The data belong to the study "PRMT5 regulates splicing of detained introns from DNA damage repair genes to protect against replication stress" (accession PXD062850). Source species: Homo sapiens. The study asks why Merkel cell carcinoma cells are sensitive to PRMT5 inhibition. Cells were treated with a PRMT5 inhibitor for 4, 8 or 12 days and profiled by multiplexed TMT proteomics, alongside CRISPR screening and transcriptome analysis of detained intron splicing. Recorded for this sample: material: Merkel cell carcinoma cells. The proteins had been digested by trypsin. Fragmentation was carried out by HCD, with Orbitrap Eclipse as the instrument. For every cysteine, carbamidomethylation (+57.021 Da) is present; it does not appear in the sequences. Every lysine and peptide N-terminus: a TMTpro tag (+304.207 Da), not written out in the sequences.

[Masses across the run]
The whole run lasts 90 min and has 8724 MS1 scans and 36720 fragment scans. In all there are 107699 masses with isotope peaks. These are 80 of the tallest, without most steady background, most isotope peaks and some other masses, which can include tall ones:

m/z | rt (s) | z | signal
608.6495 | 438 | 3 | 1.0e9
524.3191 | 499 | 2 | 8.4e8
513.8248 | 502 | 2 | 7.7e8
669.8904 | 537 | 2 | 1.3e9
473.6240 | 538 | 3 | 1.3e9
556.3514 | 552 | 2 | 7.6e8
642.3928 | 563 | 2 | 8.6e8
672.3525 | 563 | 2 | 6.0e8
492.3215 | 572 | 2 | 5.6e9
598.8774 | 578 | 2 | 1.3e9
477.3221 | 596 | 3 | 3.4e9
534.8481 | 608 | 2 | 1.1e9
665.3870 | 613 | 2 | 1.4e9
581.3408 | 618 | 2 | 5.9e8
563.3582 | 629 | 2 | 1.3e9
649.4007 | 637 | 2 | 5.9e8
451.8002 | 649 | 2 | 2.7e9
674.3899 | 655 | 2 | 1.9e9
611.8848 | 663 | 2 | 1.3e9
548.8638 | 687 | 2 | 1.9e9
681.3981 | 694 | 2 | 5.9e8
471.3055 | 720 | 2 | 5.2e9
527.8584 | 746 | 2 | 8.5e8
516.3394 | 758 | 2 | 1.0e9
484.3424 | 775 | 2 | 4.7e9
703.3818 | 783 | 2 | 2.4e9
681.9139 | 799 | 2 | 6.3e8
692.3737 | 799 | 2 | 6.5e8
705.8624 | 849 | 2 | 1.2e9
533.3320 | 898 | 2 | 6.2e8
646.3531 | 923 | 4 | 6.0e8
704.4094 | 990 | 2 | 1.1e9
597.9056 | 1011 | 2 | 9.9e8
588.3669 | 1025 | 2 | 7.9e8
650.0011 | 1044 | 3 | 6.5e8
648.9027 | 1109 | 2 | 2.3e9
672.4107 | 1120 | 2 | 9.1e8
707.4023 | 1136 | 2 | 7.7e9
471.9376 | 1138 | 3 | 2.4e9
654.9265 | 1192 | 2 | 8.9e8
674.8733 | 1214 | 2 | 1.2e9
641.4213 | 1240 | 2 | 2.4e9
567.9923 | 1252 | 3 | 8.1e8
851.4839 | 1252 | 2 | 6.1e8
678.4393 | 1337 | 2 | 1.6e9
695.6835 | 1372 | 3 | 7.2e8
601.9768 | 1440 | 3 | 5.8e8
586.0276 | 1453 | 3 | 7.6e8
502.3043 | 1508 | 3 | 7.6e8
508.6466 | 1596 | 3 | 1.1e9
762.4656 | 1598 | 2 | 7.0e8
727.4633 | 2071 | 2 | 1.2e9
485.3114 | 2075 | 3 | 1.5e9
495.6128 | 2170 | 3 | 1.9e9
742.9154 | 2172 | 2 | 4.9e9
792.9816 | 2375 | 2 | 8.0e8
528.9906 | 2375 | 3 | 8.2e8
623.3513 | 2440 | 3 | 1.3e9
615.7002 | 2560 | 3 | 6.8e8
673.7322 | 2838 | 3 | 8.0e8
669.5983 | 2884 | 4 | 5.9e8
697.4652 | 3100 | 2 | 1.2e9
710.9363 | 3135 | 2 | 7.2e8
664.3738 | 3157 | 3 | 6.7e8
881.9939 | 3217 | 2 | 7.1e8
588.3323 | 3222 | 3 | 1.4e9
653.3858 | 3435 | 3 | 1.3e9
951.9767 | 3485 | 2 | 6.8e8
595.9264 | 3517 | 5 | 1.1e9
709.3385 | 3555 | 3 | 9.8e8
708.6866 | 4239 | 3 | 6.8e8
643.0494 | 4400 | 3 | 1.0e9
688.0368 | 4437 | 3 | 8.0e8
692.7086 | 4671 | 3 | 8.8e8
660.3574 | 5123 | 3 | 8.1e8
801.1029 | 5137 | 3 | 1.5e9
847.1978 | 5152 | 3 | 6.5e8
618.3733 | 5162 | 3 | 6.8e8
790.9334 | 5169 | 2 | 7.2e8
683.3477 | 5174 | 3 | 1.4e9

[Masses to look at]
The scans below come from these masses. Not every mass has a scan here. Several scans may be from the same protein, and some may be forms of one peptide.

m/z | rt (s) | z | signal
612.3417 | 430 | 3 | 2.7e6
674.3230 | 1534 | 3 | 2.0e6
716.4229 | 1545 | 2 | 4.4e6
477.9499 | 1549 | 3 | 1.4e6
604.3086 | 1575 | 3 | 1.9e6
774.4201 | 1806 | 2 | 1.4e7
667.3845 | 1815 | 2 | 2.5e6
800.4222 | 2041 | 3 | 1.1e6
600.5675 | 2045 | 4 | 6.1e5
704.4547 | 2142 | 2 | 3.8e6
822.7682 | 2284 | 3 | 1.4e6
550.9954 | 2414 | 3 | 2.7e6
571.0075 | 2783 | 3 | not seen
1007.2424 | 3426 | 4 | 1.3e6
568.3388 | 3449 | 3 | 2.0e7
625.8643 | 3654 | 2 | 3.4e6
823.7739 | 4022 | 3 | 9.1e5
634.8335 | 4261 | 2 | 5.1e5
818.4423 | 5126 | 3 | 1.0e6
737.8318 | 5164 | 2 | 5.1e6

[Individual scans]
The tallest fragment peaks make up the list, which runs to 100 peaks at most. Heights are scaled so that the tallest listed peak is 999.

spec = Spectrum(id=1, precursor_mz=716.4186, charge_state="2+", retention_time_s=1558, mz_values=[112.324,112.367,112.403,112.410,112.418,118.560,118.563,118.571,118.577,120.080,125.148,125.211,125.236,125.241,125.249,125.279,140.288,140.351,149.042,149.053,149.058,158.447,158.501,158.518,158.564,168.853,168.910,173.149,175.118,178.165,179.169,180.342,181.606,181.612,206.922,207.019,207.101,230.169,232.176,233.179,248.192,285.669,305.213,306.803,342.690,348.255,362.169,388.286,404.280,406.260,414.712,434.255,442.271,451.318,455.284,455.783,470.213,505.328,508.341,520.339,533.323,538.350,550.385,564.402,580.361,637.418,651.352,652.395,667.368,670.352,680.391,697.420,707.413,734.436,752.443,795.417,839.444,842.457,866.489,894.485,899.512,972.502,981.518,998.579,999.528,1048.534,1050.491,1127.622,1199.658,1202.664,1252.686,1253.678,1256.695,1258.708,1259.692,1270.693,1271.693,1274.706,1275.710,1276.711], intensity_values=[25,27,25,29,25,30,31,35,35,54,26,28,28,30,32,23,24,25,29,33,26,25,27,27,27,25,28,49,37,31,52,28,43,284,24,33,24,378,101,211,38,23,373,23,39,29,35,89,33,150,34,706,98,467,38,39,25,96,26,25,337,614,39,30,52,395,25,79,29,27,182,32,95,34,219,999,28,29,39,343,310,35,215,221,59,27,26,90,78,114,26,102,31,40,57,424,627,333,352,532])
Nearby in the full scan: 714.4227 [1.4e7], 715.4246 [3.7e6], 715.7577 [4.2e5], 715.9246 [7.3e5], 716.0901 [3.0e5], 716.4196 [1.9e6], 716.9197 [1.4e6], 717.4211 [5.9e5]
Best candidate: EVFDVSK
Match confidence: 0.99
From: Probable ATP-dependent RNA helicase DDX10 (DDX10, Q13206)
Explained peaks: 451.318 y1, 538.350 y2, 637.418 y3, 752.443 y4, 899.512 y5, 998.579 y6, 434.255 b1, 533.323 b2, 680.391 b3, 795.417 b4, 894.485 b5, 981.518 b6, 520.339 y2-H2O, 734.436 y4-H2O, 406.260 a1, 505.328 a2, 652.395 a3, 866.489 a5, 707.413 p-H2O²⁺, 362.169 VFD internal, 120.080 imm(F), 305.213 tag ion

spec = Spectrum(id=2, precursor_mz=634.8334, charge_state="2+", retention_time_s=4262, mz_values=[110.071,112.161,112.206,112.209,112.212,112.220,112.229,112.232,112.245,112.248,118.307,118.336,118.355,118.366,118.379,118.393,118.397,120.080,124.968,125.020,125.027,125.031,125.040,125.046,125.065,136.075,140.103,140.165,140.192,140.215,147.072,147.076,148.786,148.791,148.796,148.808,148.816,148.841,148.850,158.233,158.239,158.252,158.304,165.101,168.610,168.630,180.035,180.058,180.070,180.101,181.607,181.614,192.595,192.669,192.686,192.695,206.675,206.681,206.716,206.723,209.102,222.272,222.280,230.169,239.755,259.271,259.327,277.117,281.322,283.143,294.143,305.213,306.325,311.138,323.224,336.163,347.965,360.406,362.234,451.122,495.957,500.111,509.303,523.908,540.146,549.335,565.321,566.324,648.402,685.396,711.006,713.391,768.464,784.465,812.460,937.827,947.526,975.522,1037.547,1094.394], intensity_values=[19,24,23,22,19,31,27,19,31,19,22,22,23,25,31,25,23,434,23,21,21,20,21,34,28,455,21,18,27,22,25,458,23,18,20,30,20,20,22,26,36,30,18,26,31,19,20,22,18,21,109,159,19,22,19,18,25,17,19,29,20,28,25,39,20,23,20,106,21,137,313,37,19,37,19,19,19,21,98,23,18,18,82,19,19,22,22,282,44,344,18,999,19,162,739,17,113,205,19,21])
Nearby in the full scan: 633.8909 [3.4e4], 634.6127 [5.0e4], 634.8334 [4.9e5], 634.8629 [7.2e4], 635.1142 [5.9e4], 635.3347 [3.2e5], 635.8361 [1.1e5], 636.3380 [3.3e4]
Best candidate: GFGFVYFQ
Match confidence: 0.99
From: Heterogeneous nuclear ribonucleoprotein A0 (HNRNPA0, Q13151)
Explained peaks: 147.076 y1, 294.143 y2, 362.234 b1, 509.303 b2, 566.324 b3, 713.391 b4, 812.460 b5, 975.522 b6, 277.117 y2-NH3, 685.396 a4, 784.465 a5, 947.526 a6, 283.143 YF-CO internal, 311.138 YF internal, 120.080 imm(F), 136.075 imm(Y), 305.213 tag ion

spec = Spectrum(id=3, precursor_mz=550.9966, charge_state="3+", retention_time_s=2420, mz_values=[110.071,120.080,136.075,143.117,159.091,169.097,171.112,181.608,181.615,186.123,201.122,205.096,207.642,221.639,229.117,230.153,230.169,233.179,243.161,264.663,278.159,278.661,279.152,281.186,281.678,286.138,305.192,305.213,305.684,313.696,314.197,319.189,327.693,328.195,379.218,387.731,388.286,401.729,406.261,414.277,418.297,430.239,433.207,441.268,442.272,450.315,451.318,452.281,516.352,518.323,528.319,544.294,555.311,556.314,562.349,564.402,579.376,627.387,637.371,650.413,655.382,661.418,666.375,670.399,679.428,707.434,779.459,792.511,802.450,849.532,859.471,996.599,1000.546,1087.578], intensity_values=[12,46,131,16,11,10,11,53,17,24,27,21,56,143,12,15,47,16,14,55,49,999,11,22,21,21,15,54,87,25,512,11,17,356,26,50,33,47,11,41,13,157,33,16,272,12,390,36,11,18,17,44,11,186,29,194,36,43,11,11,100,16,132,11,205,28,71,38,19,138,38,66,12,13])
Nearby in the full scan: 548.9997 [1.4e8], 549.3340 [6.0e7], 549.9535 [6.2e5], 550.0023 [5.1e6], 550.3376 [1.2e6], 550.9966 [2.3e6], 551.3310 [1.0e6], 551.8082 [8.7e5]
Best candidate: HNVFGLDLK
Match confidence: 0.99
From: Probable ATP-dependent RNA helicase DDX10 (DDX10, Q13206)
Explained peaks: 451.318 y1, 564.402 y2, 679.428 y3, 792.511 y4, 849.532 y5, 996.599 y6, 442.272 b1, 221.639 b1²⁺, 556.314 b2, 278.661 b2²⁺, 655.382 b3, 328.195 b3²⁺, 802.450 b4, 401.729 b4²⁺, 859.471 b5, 430.239 b5²⁺, 1087.578 b7, 544.294 b7²⁺, 661.418 y3-H2O, 637.371 b3-H2O, 319.189 b3-H2O²⁺, 414.277 a1, 528.319 a2, 627.387 a3, 143.117 GL-CO internal, 171.112 GL internal, 201.122 LD-CO internal, 205.096 FG internal, 229.117 LD internal, 286.138 GLD internal, 433.207 FGLD internal, 110.071 imm(H), 120.080 imm(F), 305.213 tag ion

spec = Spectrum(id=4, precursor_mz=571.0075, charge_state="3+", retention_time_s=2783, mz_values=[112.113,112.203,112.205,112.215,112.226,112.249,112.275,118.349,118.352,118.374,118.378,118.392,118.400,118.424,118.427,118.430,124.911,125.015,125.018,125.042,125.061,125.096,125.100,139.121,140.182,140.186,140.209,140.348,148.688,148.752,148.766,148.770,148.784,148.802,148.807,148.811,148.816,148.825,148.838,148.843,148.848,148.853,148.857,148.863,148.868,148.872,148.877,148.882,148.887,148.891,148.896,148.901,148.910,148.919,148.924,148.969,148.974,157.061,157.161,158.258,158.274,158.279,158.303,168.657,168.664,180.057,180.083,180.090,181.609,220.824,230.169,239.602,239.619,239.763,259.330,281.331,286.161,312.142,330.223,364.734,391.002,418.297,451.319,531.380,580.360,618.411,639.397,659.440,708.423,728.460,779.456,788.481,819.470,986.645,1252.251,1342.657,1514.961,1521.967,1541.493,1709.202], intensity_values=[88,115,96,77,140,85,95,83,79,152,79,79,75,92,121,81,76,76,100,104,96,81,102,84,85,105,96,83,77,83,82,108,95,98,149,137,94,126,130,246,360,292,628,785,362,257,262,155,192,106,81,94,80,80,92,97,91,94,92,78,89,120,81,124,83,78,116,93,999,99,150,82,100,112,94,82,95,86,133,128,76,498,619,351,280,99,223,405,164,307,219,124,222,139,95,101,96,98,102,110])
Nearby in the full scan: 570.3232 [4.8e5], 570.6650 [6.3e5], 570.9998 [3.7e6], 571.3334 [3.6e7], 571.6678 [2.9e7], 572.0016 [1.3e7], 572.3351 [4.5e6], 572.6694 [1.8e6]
Best candidate: ILQCIAQEK
Match confidence: 0.99
From: Solute carrier family 12 member 8 (SLC12A8, A0AV02)
Explained peaks: 451.319 y1, 580.360 y2, 708.423 y3, 779.456 y4, 418.297 b1, 531.380 b2, 659.440 b3, 819.470 b4

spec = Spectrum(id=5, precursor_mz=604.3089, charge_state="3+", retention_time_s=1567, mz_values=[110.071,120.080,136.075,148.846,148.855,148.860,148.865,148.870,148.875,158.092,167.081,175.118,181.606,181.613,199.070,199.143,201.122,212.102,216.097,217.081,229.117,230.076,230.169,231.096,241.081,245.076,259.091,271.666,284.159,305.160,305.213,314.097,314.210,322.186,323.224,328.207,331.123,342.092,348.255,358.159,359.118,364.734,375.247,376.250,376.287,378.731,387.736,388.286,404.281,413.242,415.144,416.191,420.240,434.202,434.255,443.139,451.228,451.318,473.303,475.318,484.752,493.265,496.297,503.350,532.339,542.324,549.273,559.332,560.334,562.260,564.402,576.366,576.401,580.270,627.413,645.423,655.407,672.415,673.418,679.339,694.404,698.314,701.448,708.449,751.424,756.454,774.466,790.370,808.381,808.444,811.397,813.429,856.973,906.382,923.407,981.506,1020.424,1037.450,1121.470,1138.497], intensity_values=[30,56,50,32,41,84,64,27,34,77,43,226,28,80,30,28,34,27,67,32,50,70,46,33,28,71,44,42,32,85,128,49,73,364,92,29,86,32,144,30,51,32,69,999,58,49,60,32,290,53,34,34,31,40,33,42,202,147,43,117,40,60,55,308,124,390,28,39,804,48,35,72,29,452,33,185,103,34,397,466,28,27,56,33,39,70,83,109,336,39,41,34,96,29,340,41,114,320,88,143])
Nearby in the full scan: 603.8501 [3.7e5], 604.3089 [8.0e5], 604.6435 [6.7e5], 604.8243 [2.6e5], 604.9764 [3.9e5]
Best candidate: APSLTNDEVEEFR
Match confidence: 0.99
From: Probable ATP-dependent RNA helicase DDX10 (DDX10, Q13206)
Explained peaks: 175.118 y1, 322.186 y2, 451.228 y3, 580.270 y4, 679.339 y5, 808.381 y6, 923.407 y7, 1037.450 y8, 1138.497 y9, 376.250 b1, 473.303 b2, 560.334 b3, 673.418 b4, 774.466 b5, 158.092 y1-NH3, 305.160 y2-NH3, 434.202 y3-NH3, 562.260 y4-H2O, 790.370 y6-H2O, 906.382 y7-NH3, 1020.424 y8-NH3, 1121.470 y9-NH3, 542.324 b3-H2O, 655.407 b4-H2O, 756.454 b5-H2O, 348.255 a1, 532.339 a3, 645.423 a4, 201.122 SL internal, 216.097 TN internal, 217.081 DE-CO internal, 229.117 EV internal, 230.076 ND internal, 231.096 EE-CO internal, 241.081 EE-H2O internal, 245.076 DE internal, 259.091 EE internal, 331.123 TND internal, 358.159 EVE internal, 359.118 NDE internal, 120.080 imm(F), 305.213 tag ion

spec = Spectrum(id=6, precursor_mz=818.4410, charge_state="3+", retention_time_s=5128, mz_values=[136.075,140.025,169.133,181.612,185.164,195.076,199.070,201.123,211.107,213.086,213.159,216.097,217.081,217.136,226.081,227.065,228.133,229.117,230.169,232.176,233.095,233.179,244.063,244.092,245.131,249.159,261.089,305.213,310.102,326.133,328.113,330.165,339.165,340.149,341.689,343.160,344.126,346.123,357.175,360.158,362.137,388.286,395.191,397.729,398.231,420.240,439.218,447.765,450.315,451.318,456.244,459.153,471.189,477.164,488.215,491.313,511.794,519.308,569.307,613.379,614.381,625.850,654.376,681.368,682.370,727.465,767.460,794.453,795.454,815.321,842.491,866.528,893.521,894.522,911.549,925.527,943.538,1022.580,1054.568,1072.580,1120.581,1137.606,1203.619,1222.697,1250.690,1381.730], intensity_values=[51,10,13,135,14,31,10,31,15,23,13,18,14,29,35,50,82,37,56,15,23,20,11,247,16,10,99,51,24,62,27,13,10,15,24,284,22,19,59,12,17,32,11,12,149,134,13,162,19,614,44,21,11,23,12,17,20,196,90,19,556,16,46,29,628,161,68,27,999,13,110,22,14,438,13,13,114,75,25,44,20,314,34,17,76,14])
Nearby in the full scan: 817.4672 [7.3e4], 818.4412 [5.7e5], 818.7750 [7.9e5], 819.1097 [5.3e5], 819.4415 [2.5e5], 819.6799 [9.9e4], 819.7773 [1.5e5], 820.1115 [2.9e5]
Best candidate: DVYIVQDLMETDLYK
Match confidence: 0.99
From: Mitogen-activated protein kinase 1 (MAPK1, P28482) (or a close relative)
Explained peaks: 451.318 y1, 614.381 y2, 727.465 y3, 842.491 y4, 943.538 y5, 1072.580 y6, 1203.619 y7, 420.240 b1, 519.308 b2, 682.370 b3, 795.454 b4, 894.522 b5, 1022.580 b6, 1137.606 b7, 1250.690 b8, 1381.730 b9, 925.527 y5-H2O, 1054.568 y6-H2O, 1120.581 b7-NH3, 491.313 a2, 654.376 a3, 767.460 a4, 866.528 a5, 1222.697 a8, 185.164 IV-CO internal, 199.070 TD-H2O internal, 201.123 DL-CO internal, 213.159 IV internal, 216.097 QD-CO internal, 217.081 TD internal, 217.136 LM-CO internal, 228.133 VQ internal, 229.117 DL internal, 233.095 ME-CO internal, 244.092 QD internal, 245.131 LM internal, 261.089 ME internal, 328.113 ETD-H2O internal, 330.165 TDL internal, 343.160 VQD internal, 344.126 MET-H2O internal, 346.123 ETD internal, 357.175 QDL internal, 360.158 DLM internal, 362.137 MET internal, 456.244 IVQD internal, 477.164 METD internal, 488.215 QDLM internal, 136.075 imm(Y), 305.213 tag ion

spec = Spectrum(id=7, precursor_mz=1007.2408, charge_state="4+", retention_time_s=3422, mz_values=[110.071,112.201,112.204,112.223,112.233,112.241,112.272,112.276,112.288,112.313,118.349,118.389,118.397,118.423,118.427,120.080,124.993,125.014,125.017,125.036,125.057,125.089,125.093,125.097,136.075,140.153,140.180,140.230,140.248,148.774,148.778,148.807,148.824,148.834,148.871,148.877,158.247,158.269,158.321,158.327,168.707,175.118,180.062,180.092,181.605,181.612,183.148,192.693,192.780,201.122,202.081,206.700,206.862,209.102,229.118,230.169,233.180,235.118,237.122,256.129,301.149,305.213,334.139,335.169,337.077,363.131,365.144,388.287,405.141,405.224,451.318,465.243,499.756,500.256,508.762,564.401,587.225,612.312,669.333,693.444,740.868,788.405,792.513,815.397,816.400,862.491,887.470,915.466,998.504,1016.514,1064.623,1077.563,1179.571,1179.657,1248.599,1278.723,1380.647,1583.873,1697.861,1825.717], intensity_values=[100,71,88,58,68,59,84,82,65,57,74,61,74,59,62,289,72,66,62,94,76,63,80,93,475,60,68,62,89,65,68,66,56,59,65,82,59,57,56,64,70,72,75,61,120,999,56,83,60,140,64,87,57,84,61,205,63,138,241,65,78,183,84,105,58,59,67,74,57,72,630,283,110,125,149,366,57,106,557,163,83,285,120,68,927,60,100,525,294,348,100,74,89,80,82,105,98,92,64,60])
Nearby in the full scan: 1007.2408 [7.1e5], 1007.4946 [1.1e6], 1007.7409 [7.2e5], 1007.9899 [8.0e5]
Best candidate: CFGFVTYSNVEEADAAM[Oxidation]AASPHAVDGNTVELK at M+1
Match confidence: 0.95
From: Heterogeneous nuclear ribonucleoprotein A0 (HNRNPA0, Q13151)
Explained peaks: 451.318 y1, 564.401 y2, 693.444 y3, 792.513 y4, 1064.623 y7, 1179.657 y8, 1278.723 y9, 1583.873 y12, 465.243 b1, 612.312 b2, 669.333 b3, 816.400 b4, 915.466 b5, 1016.514 b6, 1179.571 b7, 1380.647 b9, 998.504 b6-H2O, 1248.599 b8-H2O, 788.405 a4, 887.470 a5, 201.122 VT internal, 202.081 SN internal, 209.102 HA internal, 229.118 VE internal, 235.118 PH internal, 256.129 ASP internal, 301.149 SNV internal, 365.144 YSN internal, 405.141 DAAM[Oxidation] internal, 405.224 PHAV internal, 110.071 imm(H), 120.080 imm(F), 136.075 imm(Y), 305.213 tag ion

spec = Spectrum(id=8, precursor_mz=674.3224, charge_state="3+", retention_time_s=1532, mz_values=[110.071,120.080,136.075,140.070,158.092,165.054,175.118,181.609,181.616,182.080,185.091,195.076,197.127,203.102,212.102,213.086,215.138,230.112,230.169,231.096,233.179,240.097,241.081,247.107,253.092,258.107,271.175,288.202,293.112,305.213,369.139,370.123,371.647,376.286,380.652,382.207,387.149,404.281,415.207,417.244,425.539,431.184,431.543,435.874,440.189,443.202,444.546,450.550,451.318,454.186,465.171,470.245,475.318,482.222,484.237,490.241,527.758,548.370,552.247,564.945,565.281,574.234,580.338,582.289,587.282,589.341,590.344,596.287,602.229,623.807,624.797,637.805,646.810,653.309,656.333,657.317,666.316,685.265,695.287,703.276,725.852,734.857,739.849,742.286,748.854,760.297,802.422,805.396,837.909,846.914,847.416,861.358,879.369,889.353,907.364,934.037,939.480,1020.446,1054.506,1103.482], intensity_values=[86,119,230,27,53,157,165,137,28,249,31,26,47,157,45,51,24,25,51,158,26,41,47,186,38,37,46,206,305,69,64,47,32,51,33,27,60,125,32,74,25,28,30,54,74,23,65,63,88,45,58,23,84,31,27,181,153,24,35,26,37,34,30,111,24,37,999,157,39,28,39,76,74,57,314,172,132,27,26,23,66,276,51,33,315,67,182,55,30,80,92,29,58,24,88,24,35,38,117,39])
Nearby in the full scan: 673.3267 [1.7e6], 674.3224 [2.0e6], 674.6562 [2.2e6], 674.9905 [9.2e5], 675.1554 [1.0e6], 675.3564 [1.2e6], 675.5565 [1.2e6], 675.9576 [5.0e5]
Best candidate: VADPDHDHTGFLTEY
Match confidence: 0.99
From: Mitogen-activated protein kinase 1 (MAPK1, P28482)
Explained peaks: 182.080 y1, 404.281 b1, 475.318 b2, 590.344 b3, 802.422 b5, 939.480 b6, 470.245 b6²⁺, 1054.506 b7, 527.758 b7²⁺, 596.287 b8²⁺, 646.810 b9²⁺, 748.854 b11²⁺, 805.396 b12²⁺, 293.112 y2-H2O, 587.282 b8-H2O²⁺, 637.805 b9-H2O²⁺, 666.316 b10-H2O²⁺, 739.849 b11-H2O²⁺, 846.914 b13-H2O²⁺, 376.286 a1, 185.091 DP-CO internal, 197.127 LT-H2O internal, 203.102 TE-CO internal, 213.086 DP internal, 215.138 LT internal, 231.096 TE internal, 253.092 DH internal, 443.202 HTGF internal, 465.171 DPDH internal, 602.229 PDHDH internal, 703.276 PDHDHT internal, 110.071 imm(H), 120.080 imm(F), 136.075 imm(Y), 305.213 tag ion, 847.416 b13-H2O²⁺ iso1

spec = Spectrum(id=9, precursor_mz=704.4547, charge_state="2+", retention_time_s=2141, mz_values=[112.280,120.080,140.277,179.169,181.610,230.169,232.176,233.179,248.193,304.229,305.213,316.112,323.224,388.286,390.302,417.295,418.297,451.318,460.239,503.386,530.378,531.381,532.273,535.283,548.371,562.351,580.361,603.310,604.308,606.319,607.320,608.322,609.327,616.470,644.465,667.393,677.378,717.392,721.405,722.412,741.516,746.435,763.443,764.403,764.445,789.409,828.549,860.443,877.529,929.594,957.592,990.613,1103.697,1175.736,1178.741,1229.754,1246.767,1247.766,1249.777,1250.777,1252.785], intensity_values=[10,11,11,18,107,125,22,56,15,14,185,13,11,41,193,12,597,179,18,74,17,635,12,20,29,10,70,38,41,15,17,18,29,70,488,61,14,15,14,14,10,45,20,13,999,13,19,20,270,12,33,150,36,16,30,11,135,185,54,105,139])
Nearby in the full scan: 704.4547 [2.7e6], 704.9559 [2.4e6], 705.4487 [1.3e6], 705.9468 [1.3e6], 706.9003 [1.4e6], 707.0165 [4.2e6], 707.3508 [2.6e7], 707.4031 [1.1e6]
Best candidate: ILLPSEK
Match confidence: 0.60
Competing matches: LILPSEK (prob. 0.40)
From: Probable ATP-dependent RNA helicase DDX10 (DDX10, Q13206) (or a close relative)
Explained peaks for the first candidate: 451.318 y1, 580.361 y2, 667.393 y3, 764.445 y4, 877.529 y5, 990.613 y6, 418.297 b1, 531.381 b2, 644.465 b3, 741.516 b4, 828.549 b5, 957.592 b6, 562.351 y2-H2O, 746.435 y4-H2O, 390.302 a1, 503.386 a2, 616.470 a3, 929.594 a6, 305.213 tag ion

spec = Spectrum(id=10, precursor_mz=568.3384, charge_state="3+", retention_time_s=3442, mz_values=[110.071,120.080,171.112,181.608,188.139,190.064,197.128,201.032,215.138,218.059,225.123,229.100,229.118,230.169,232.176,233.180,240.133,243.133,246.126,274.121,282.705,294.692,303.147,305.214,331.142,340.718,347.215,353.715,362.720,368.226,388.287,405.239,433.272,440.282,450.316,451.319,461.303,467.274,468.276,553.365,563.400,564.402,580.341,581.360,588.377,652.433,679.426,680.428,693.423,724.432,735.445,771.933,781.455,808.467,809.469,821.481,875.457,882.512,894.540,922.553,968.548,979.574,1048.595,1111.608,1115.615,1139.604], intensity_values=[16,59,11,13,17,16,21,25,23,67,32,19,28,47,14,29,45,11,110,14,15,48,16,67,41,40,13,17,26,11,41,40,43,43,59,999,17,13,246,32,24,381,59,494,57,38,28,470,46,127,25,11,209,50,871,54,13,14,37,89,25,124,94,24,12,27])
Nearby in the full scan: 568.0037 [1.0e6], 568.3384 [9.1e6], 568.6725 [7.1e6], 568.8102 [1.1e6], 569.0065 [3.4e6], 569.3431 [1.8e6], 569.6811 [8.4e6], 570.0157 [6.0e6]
Best candidate: QFLQFFHK
Match confidence: 0.90
From: Calcium uniporter regulatory subunit MCUb, mitochondrial (MCUB, Q9NWR8)
Explained peaks: 451.319 y1, 588.377 y2, 294.692 y2²⁺, 735.445 y3, 368.226 y3²⁺, 882.512 y4, 433.272 b1, 580.341 b2, 693.423 b3, 821.481 b4, 968.548 b5, 1115.615 b6, 110.071 imm(H), 120.080 imm(F), 305.214 tag ion
Likely co-fragmented peptide: YLVELGCIK, 3+, precursor 568.34. Ions: 564.402 y2, 581.360 b2, 680.428 b3, 724.432 y3, 781.455 y4, 809.469 b4, 894.540 y5, 922.553 b5, 979.574 b6, 1139.604 b7

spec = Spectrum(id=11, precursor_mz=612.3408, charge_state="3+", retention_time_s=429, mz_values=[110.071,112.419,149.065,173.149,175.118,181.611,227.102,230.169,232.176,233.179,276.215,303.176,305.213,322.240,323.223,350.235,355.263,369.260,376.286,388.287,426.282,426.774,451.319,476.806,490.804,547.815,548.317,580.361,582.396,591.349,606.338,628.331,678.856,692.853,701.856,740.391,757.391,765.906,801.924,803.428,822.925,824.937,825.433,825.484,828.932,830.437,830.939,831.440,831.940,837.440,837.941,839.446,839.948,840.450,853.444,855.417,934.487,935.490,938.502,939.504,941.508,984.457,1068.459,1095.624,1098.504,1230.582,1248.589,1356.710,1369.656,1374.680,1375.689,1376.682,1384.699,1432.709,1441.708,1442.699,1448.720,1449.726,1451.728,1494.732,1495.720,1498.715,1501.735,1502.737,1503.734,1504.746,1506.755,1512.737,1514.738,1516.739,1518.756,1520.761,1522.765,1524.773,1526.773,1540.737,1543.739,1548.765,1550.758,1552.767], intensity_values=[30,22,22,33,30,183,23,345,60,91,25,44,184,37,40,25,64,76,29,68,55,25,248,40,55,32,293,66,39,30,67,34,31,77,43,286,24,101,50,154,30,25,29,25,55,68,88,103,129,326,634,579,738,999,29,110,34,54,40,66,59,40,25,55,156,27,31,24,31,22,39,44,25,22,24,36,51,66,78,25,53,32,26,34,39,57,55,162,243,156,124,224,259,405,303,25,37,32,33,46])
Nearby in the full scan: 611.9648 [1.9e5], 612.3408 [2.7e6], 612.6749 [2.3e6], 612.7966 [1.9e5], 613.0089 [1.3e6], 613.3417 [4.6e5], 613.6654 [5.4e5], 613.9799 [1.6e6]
Best candidate: KNEDCEK
Match confidence: 0.99
From: U3 small nucleolar RNA-associated protein NOL7 (NOL7, Q9UMY1)
Explained peaks: 451.319 y1, 580.361 y2, 740.391 y3, 855.417 y4, 984.457 y5, 1098.504 y6, 369.260 b1²⁺, 426.282 b2²⁺, 490.804 b3²⁺, 1095.624 b4, 548.317 b4²⁺, 628.331 b5²⁺, 1384.699 b6, 692.853 b6²⁺, 1356.710 a6, 606.338 p-H2O³⁺, 305.213 tag ion

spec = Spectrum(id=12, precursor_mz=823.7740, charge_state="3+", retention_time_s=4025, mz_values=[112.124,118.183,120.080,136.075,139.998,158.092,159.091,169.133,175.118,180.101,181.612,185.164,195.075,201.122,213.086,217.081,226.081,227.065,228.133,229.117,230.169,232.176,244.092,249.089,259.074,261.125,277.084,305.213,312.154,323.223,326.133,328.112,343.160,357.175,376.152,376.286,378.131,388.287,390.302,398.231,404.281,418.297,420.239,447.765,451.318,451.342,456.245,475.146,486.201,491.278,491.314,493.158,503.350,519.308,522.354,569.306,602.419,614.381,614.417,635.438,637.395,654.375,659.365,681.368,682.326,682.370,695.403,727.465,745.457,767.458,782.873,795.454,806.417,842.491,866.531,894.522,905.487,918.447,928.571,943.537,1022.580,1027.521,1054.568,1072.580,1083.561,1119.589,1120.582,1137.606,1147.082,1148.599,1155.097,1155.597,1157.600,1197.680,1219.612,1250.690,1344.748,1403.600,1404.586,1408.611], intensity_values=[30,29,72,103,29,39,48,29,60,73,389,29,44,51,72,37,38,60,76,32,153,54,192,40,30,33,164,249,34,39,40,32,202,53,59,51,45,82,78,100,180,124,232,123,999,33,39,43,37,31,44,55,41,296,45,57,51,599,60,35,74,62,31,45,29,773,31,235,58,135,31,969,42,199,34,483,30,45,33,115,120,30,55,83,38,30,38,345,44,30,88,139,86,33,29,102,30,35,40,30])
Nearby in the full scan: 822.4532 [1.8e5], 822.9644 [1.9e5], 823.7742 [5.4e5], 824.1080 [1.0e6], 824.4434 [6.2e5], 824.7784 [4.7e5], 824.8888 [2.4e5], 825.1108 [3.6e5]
Compared with scan 6, this peptide measures about 16.00 Da heavier. Recurring here: that scan's b7, b8, y1, y2, y3, y4, y5 and y6. Shifted by that mass: that scan's y7 to 1219.612.
Best candidate: DVYIVQDLM[Oxidation]ETDLYK
Match confidence: 0.99
From: Mitogen-activated protein kinase 1 (MAPK1, P28482) (or a close relative)
Explained peaks: 451.318 y1, 614.381 y2, 727.465 y3, 842.491 y4, 943.537 y5, 1072.580 y6, 1219.612 y7, 420.239 b1, 519.308 b2, 682.370 b3, 795.454 b4, 894.522 b5, 1022.580 b6, 1137.606 b7, 1250.690 b8, 1054.568 y6-H2O, 1119.589 b7-H2O, 1120.582 b7-NH3, 491.314 a2, 654.375 a3, 767.458 a4, 866.531 a5, 201.122 DL-CO internal, 217.081 TD internal, 228.133 VQ internal, 229.117 DL internal, 244.092 QD internal, 249.089 M[Oxidation]E-CO internal, 259.074 M[Oxidation]E-H2O internal, 261.125 LM[Oxidation] internal, 277.084 M[Oxidation]E internal, 343.160 VQD internal, 357.175 QDL internal, 376.152 DLM[Oxidation] internal, 378.131 M[Oxidation]ET internal, 456.245 IVQD internal, 493.158 M[Oxidation]ETD internal, 136.075 imm(Y), 305.213 tag ion

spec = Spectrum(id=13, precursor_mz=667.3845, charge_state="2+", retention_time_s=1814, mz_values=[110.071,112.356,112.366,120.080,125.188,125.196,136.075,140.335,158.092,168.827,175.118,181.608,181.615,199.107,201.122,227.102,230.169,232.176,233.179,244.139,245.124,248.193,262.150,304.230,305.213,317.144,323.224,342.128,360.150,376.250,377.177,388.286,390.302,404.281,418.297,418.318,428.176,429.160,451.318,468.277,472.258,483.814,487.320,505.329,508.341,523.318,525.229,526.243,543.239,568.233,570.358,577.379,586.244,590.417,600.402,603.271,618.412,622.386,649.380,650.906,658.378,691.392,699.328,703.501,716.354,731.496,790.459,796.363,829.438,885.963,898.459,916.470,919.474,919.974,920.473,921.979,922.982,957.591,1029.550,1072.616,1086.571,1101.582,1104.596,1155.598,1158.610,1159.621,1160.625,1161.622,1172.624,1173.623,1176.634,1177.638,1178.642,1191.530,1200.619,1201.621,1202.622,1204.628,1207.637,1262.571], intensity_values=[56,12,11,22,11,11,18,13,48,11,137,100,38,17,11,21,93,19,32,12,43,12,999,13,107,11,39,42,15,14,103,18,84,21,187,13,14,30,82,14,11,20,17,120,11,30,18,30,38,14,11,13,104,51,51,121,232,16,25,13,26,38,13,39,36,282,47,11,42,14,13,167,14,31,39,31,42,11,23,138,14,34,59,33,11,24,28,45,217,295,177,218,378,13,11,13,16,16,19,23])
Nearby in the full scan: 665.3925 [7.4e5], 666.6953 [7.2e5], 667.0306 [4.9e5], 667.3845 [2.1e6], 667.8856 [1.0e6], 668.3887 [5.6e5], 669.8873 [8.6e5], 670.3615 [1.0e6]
Best candidate: ISLIPEDSR
Match confidence: 0.99
From: Regulator of G-protein signaling 3 (RGS3, P49796)
Explained peaks: 175.118 y1, 262.150 y2, 377.177 y3, 603.271 y5, 716.354 y6, 829.438 y7, 916.470 y8, 418.297 b1, 505.329 b2, 618.412 b3, 731.496 b4, 957.591 b6, 1072.616 b7, 158.092 y1-NH3, 244.139 y2-H2O, 245.124 y2-NH3, 360.150 y3-NH3, 586.244 y5-NH3, 699.328 y6-NH3, 898.459 y8-H2O, 487.320 b2-H2O, 600.402 b3-H2O, 390.302 a1, 590.417 a3, 703.501 a4, 658.378 p-H2O²⁺, 199.107 PE-CO internal, 201.122 SL internal, 227.102 PE internal, 342.128 PED internal, 429.160 PEDS internal, 305.213 tag ion

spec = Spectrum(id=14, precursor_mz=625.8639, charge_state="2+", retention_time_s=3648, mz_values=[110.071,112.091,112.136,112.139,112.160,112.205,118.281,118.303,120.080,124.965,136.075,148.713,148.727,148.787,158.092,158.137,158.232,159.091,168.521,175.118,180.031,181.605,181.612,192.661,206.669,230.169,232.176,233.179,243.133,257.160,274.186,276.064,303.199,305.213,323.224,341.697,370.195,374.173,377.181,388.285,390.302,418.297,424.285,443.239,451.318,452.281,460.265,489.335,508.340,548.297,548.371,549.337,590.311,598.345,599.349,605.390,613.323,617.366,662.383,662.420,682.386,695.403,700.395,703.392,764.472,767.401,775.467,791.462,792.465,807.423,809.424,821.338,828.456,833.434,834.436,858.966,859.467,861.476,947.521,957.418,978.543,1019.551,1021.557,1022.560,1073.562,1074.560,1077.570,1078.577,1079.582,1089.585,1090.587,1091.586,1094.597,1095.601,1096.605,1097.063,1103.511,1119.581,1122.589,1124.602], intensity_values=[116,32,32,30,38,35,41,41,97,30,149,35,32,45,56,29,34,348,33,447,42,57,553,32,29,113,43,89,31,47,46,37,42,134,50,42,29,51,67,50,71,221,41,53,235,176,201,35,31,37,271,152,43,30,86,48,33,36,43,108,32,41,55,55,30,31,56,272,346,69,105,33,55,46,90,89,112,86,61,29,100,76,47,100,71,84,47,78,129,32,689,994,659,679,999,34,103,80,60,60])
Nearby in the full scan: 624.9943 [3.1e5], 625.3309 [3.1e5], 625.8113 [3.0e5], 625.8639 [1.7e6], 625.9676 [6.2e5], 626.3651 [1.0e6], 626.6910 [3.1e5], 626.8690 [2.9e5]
Best candidate: LMLEWVR
Match confidence: 0.99
From: Protein SAAL1 (SAAL1, Q96ER3)
Explained peaks: 175.118 y1, 274.186 y2, 460.265 y3, 833.434 y6, 418.297 b1, 549.337 b2, 662.420 b3, 791.462 b4, 158.092 y1-NH3, 257.160 y2-NH3, 443.239 y3-NH3, 390.302 a1, 159.091 imm(W), 305.213 tag ion

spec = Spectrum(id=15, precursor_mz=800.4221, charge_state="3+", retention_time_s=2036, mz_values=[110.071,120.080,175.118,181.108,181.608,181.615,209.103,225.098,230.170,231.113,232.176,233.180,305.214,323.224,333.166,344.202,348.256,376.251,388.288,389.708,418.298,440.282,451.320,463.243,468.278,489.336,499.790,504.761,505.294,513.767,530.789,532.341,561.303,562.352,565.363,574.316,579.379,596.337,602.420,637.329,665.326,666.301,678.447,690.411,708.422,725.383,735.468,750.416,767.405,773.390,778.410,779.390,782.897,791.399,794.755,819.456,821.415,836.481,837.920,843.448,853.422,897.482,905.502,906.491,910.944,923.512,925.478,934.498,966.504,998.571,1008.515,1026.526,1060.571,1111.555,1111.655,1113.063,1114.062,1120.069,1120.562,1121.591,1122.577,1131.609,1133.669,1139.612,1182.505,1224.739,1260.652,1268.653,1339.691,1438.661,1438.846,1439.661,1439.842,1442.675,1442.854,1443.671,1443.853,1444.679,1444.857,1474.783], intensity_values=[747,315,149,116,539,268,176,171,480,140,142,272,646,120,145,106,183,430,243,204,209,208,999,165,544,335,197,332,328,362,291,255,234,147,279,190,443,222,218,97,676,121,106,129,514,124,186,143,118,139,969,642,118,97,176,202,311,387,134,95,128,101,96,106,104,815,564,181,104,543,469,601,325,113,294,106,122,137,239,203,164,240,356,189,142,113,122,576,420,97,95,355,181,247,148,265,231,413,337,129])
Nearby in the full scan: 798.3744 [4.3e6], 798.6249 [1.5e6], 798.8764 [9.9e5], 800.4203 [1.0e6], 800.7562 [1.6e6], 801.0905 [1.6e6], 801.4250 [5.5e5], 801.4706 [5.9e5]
Best candidate: AECLFTLEAHSQEQK
Match confidence: 0.99
From: Regulator of G-protein signaling 3 (RGS3, P49796)
Explained peaks: 451.320 y1, 579.379 y2, 708.422 y3, 836.481 y4, 923.512 y5, 1060.571 y6, 530.789 y6²⁺, 1131.609 y7, 1260.652 y8, 1474.783 y10, 376.251 b1, 505.294 b2, 665.326 b3, 778.410 b4, 925.478 b5, 1026.526 b6, 1139.612 b7, 1268.653 b8, 1339.691 b9, 910.944 b13²⁺, 562.352 y2-NH3, 690.411 y3-H2O, 819.456 y4-NH3, 905.502 y5-H2O, 906.491 y5-NH3, 1008.515 b6-H2O, 1121.591 b7-H2O, 773.390 b11-H2O²⁺, 348.256 a1, 637.329 a3, 750.416 a4, 897.482 a5, 794.755 p-NH3³⁺, 181.108 AH-CO internal, 209.103 AH internal, 225.098 HS internal, 110.071 imm(H), 120.080 imm(F), 305.214 tag ion

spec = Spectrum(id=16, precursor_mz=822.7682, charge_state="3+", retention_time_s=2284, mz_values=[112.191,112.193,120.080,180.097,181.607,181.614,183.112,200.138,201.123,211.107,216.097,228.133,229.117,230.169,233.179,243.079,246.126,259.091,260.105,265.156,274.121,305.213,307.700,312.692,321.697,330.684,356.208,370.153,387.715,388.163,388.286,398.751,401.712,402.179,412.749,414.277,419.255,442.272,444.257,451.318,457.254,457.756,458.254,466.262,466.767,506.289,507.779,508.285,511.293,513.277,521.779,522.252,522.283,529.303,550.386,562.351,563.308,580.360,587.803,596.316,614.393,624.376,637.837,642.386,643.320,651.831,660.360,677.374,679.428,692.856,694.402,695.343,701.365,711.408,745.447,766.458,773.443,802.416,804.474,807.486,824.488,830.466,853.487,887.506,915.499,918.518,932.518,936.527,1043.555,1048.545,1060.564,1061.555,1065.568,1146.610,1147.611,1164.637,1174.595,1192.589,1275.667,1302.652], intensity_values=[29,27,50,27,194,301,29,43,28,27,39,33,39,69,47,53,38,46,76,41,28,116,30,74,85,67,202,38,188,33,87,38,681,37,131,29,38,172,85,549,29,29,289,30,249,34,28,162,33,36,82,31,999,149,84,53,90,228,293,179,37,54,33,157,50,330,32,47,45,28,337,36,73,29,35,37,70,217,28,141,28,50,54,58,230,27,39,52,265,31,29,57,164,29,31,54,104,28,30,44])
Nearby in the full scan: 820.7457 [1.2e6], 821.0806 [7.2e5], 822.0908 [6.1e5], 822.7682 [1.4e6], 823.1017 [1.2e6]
Best candidate: HSLCLQMQVEELNEK
Match confidence: 0.99
From: Calcium uniporter regulatory subunit MCUb, mitochondrial (MCUB, Q9NWR8)
Explained peaks: 451.318 y1, 580.360 y2, 694.402 y3, 807.486 y4, 936.527 y5, 1065.568 y6, 1164.637 y7, 442.272 b1, 529.303 b2, 265.156 b2²⁺, 642.386 b3, 321.697 b3²⁺, 802.416 b4, 401.712 b4²⁺, 915.499 b5, 458.254 b5²⁺, 1043.555 b6, 522.283 b6²⁺, 1174.595 b7, 587.803 b7²⁺, 1302.652 b8, 651.831 b8²⁺, 701.365 b9²⁺, 562.351 y2-H2O, 677.374 y3-NH3, 918.518 y5-H2O, 1048.545 y6-NH3, 1147.611 y7-NH3, 1275.667 y8-NH3, 511.293 b2-H2O, 624.376 b3-H2O, 312.692 b3-H2O²⁺, 513.277 b6-H2O²⁺, 643.320 b8-NH3²⁺, 692.856 b9-NH3²⁺, 414.277 a1, 614.393 a3, 887.506 a5, 1146.610 a7, 183.112 SL-H2O internal, 200.138 QV-CO internal, 201.123 SL internal, 211.107 VE-H2O internal, 228.133 QV internal, 229.117 VE internal, 246.126 LC-CO internal, 259.091 EE internal, 260.105 QM internal, 274.121 LC internal, 388.163 QMQ internal, 402.179 CLQ internal, 305.213 tag ion

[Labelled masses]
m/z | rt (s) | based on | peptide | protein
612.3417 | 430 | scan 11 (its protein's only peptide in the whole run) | KNEDCEK | NOL7 (rests on one peptide)
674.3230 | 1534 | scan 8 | VADPDHDHTGFLTEY | MAPK1
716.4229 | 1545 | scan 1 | EVFDVSK | DDX10
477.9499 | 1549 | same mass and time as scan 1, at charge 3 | EVFDVSK | DDX10
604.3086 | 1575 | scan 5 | APSLTNDEVEEFR | DDX10
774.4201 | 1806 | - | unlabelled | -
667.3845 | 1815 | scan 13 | ISLIPEDSR | RGS3
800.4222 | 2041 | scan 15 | AECLFTLEAHSQEQK | RGS3
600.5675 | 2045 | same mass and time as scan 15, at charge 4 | AECLFTLEAHSQEQK | RGS3
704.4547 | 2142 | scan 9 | ILLPSEK (I or L uncertain) | DDX10 (or a close relative)
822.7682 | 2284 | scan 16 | HSLCLQMQVEELNEK | MCUB
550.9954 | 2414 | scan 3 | HNVFGLDLK | DDX10
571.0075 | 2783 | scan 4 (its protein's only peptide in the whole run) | ILQCIAQEK | SLC12A8 (rests on one peptide)
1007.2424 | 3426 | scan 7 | CFGFVTYSNVEEADAAM[Oxidation]AASPHAVDGNTVELK at M+1 | HNRNPA0
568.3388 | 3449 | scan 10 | QFLQFFHK | MCUB
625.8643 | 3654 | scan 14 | LMLEWVR | SAAL1
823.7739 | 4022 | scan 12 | DVYIVQDLM[Oxidation]ETDLYK | MAPK1 (or a close relative)
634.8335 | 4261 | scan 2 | GFGFVYFQ | HNRNPA0
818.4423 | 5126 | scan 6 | DVYIVQDLMETDLYK | MAPK1 (or a close relative)
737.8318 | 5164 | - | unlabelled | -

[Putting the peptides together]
- Scans 1, 3, 5 and 9: 4 peptides of Probable ATP-dependent RNA helicase DDX10 (DDX10, Q13206). These scans cover residues 418-424, 486-492, 537-549 and 641-649 of its 875 residues. 1 of the peptides could also come from a close relative.
- Scans 2 and 7: 2 peptides of Heterogeneous nuclear ribonucleoprotein A0 (HNRNPA0, Q13151). These scans cover residues 49-80 and 140-147 of its 305 residues.
- Scans 6, 8 and 12: 2 peptides of Mitogen-activated protein kinase 1 (MAPK1, P28482). These scans cover residues 100-114 and 173-187 of its 360 residues. 1 of the peptides could also come from a close relative.
- Scans 10 and 16: 2 peptides of Calcium uniporter regulatory subunit MCUb, mitochondrial (MCUB, Q9NWR8). These scans cover residues 283-290 and 321-335 of its 336 residues.
- Scans 13 and 15: 2 peptides of Regulator of G-protein signaling 3 (RGS3, P49796). These scans cover residues 176-184 and 640-654 of its 1198 residues.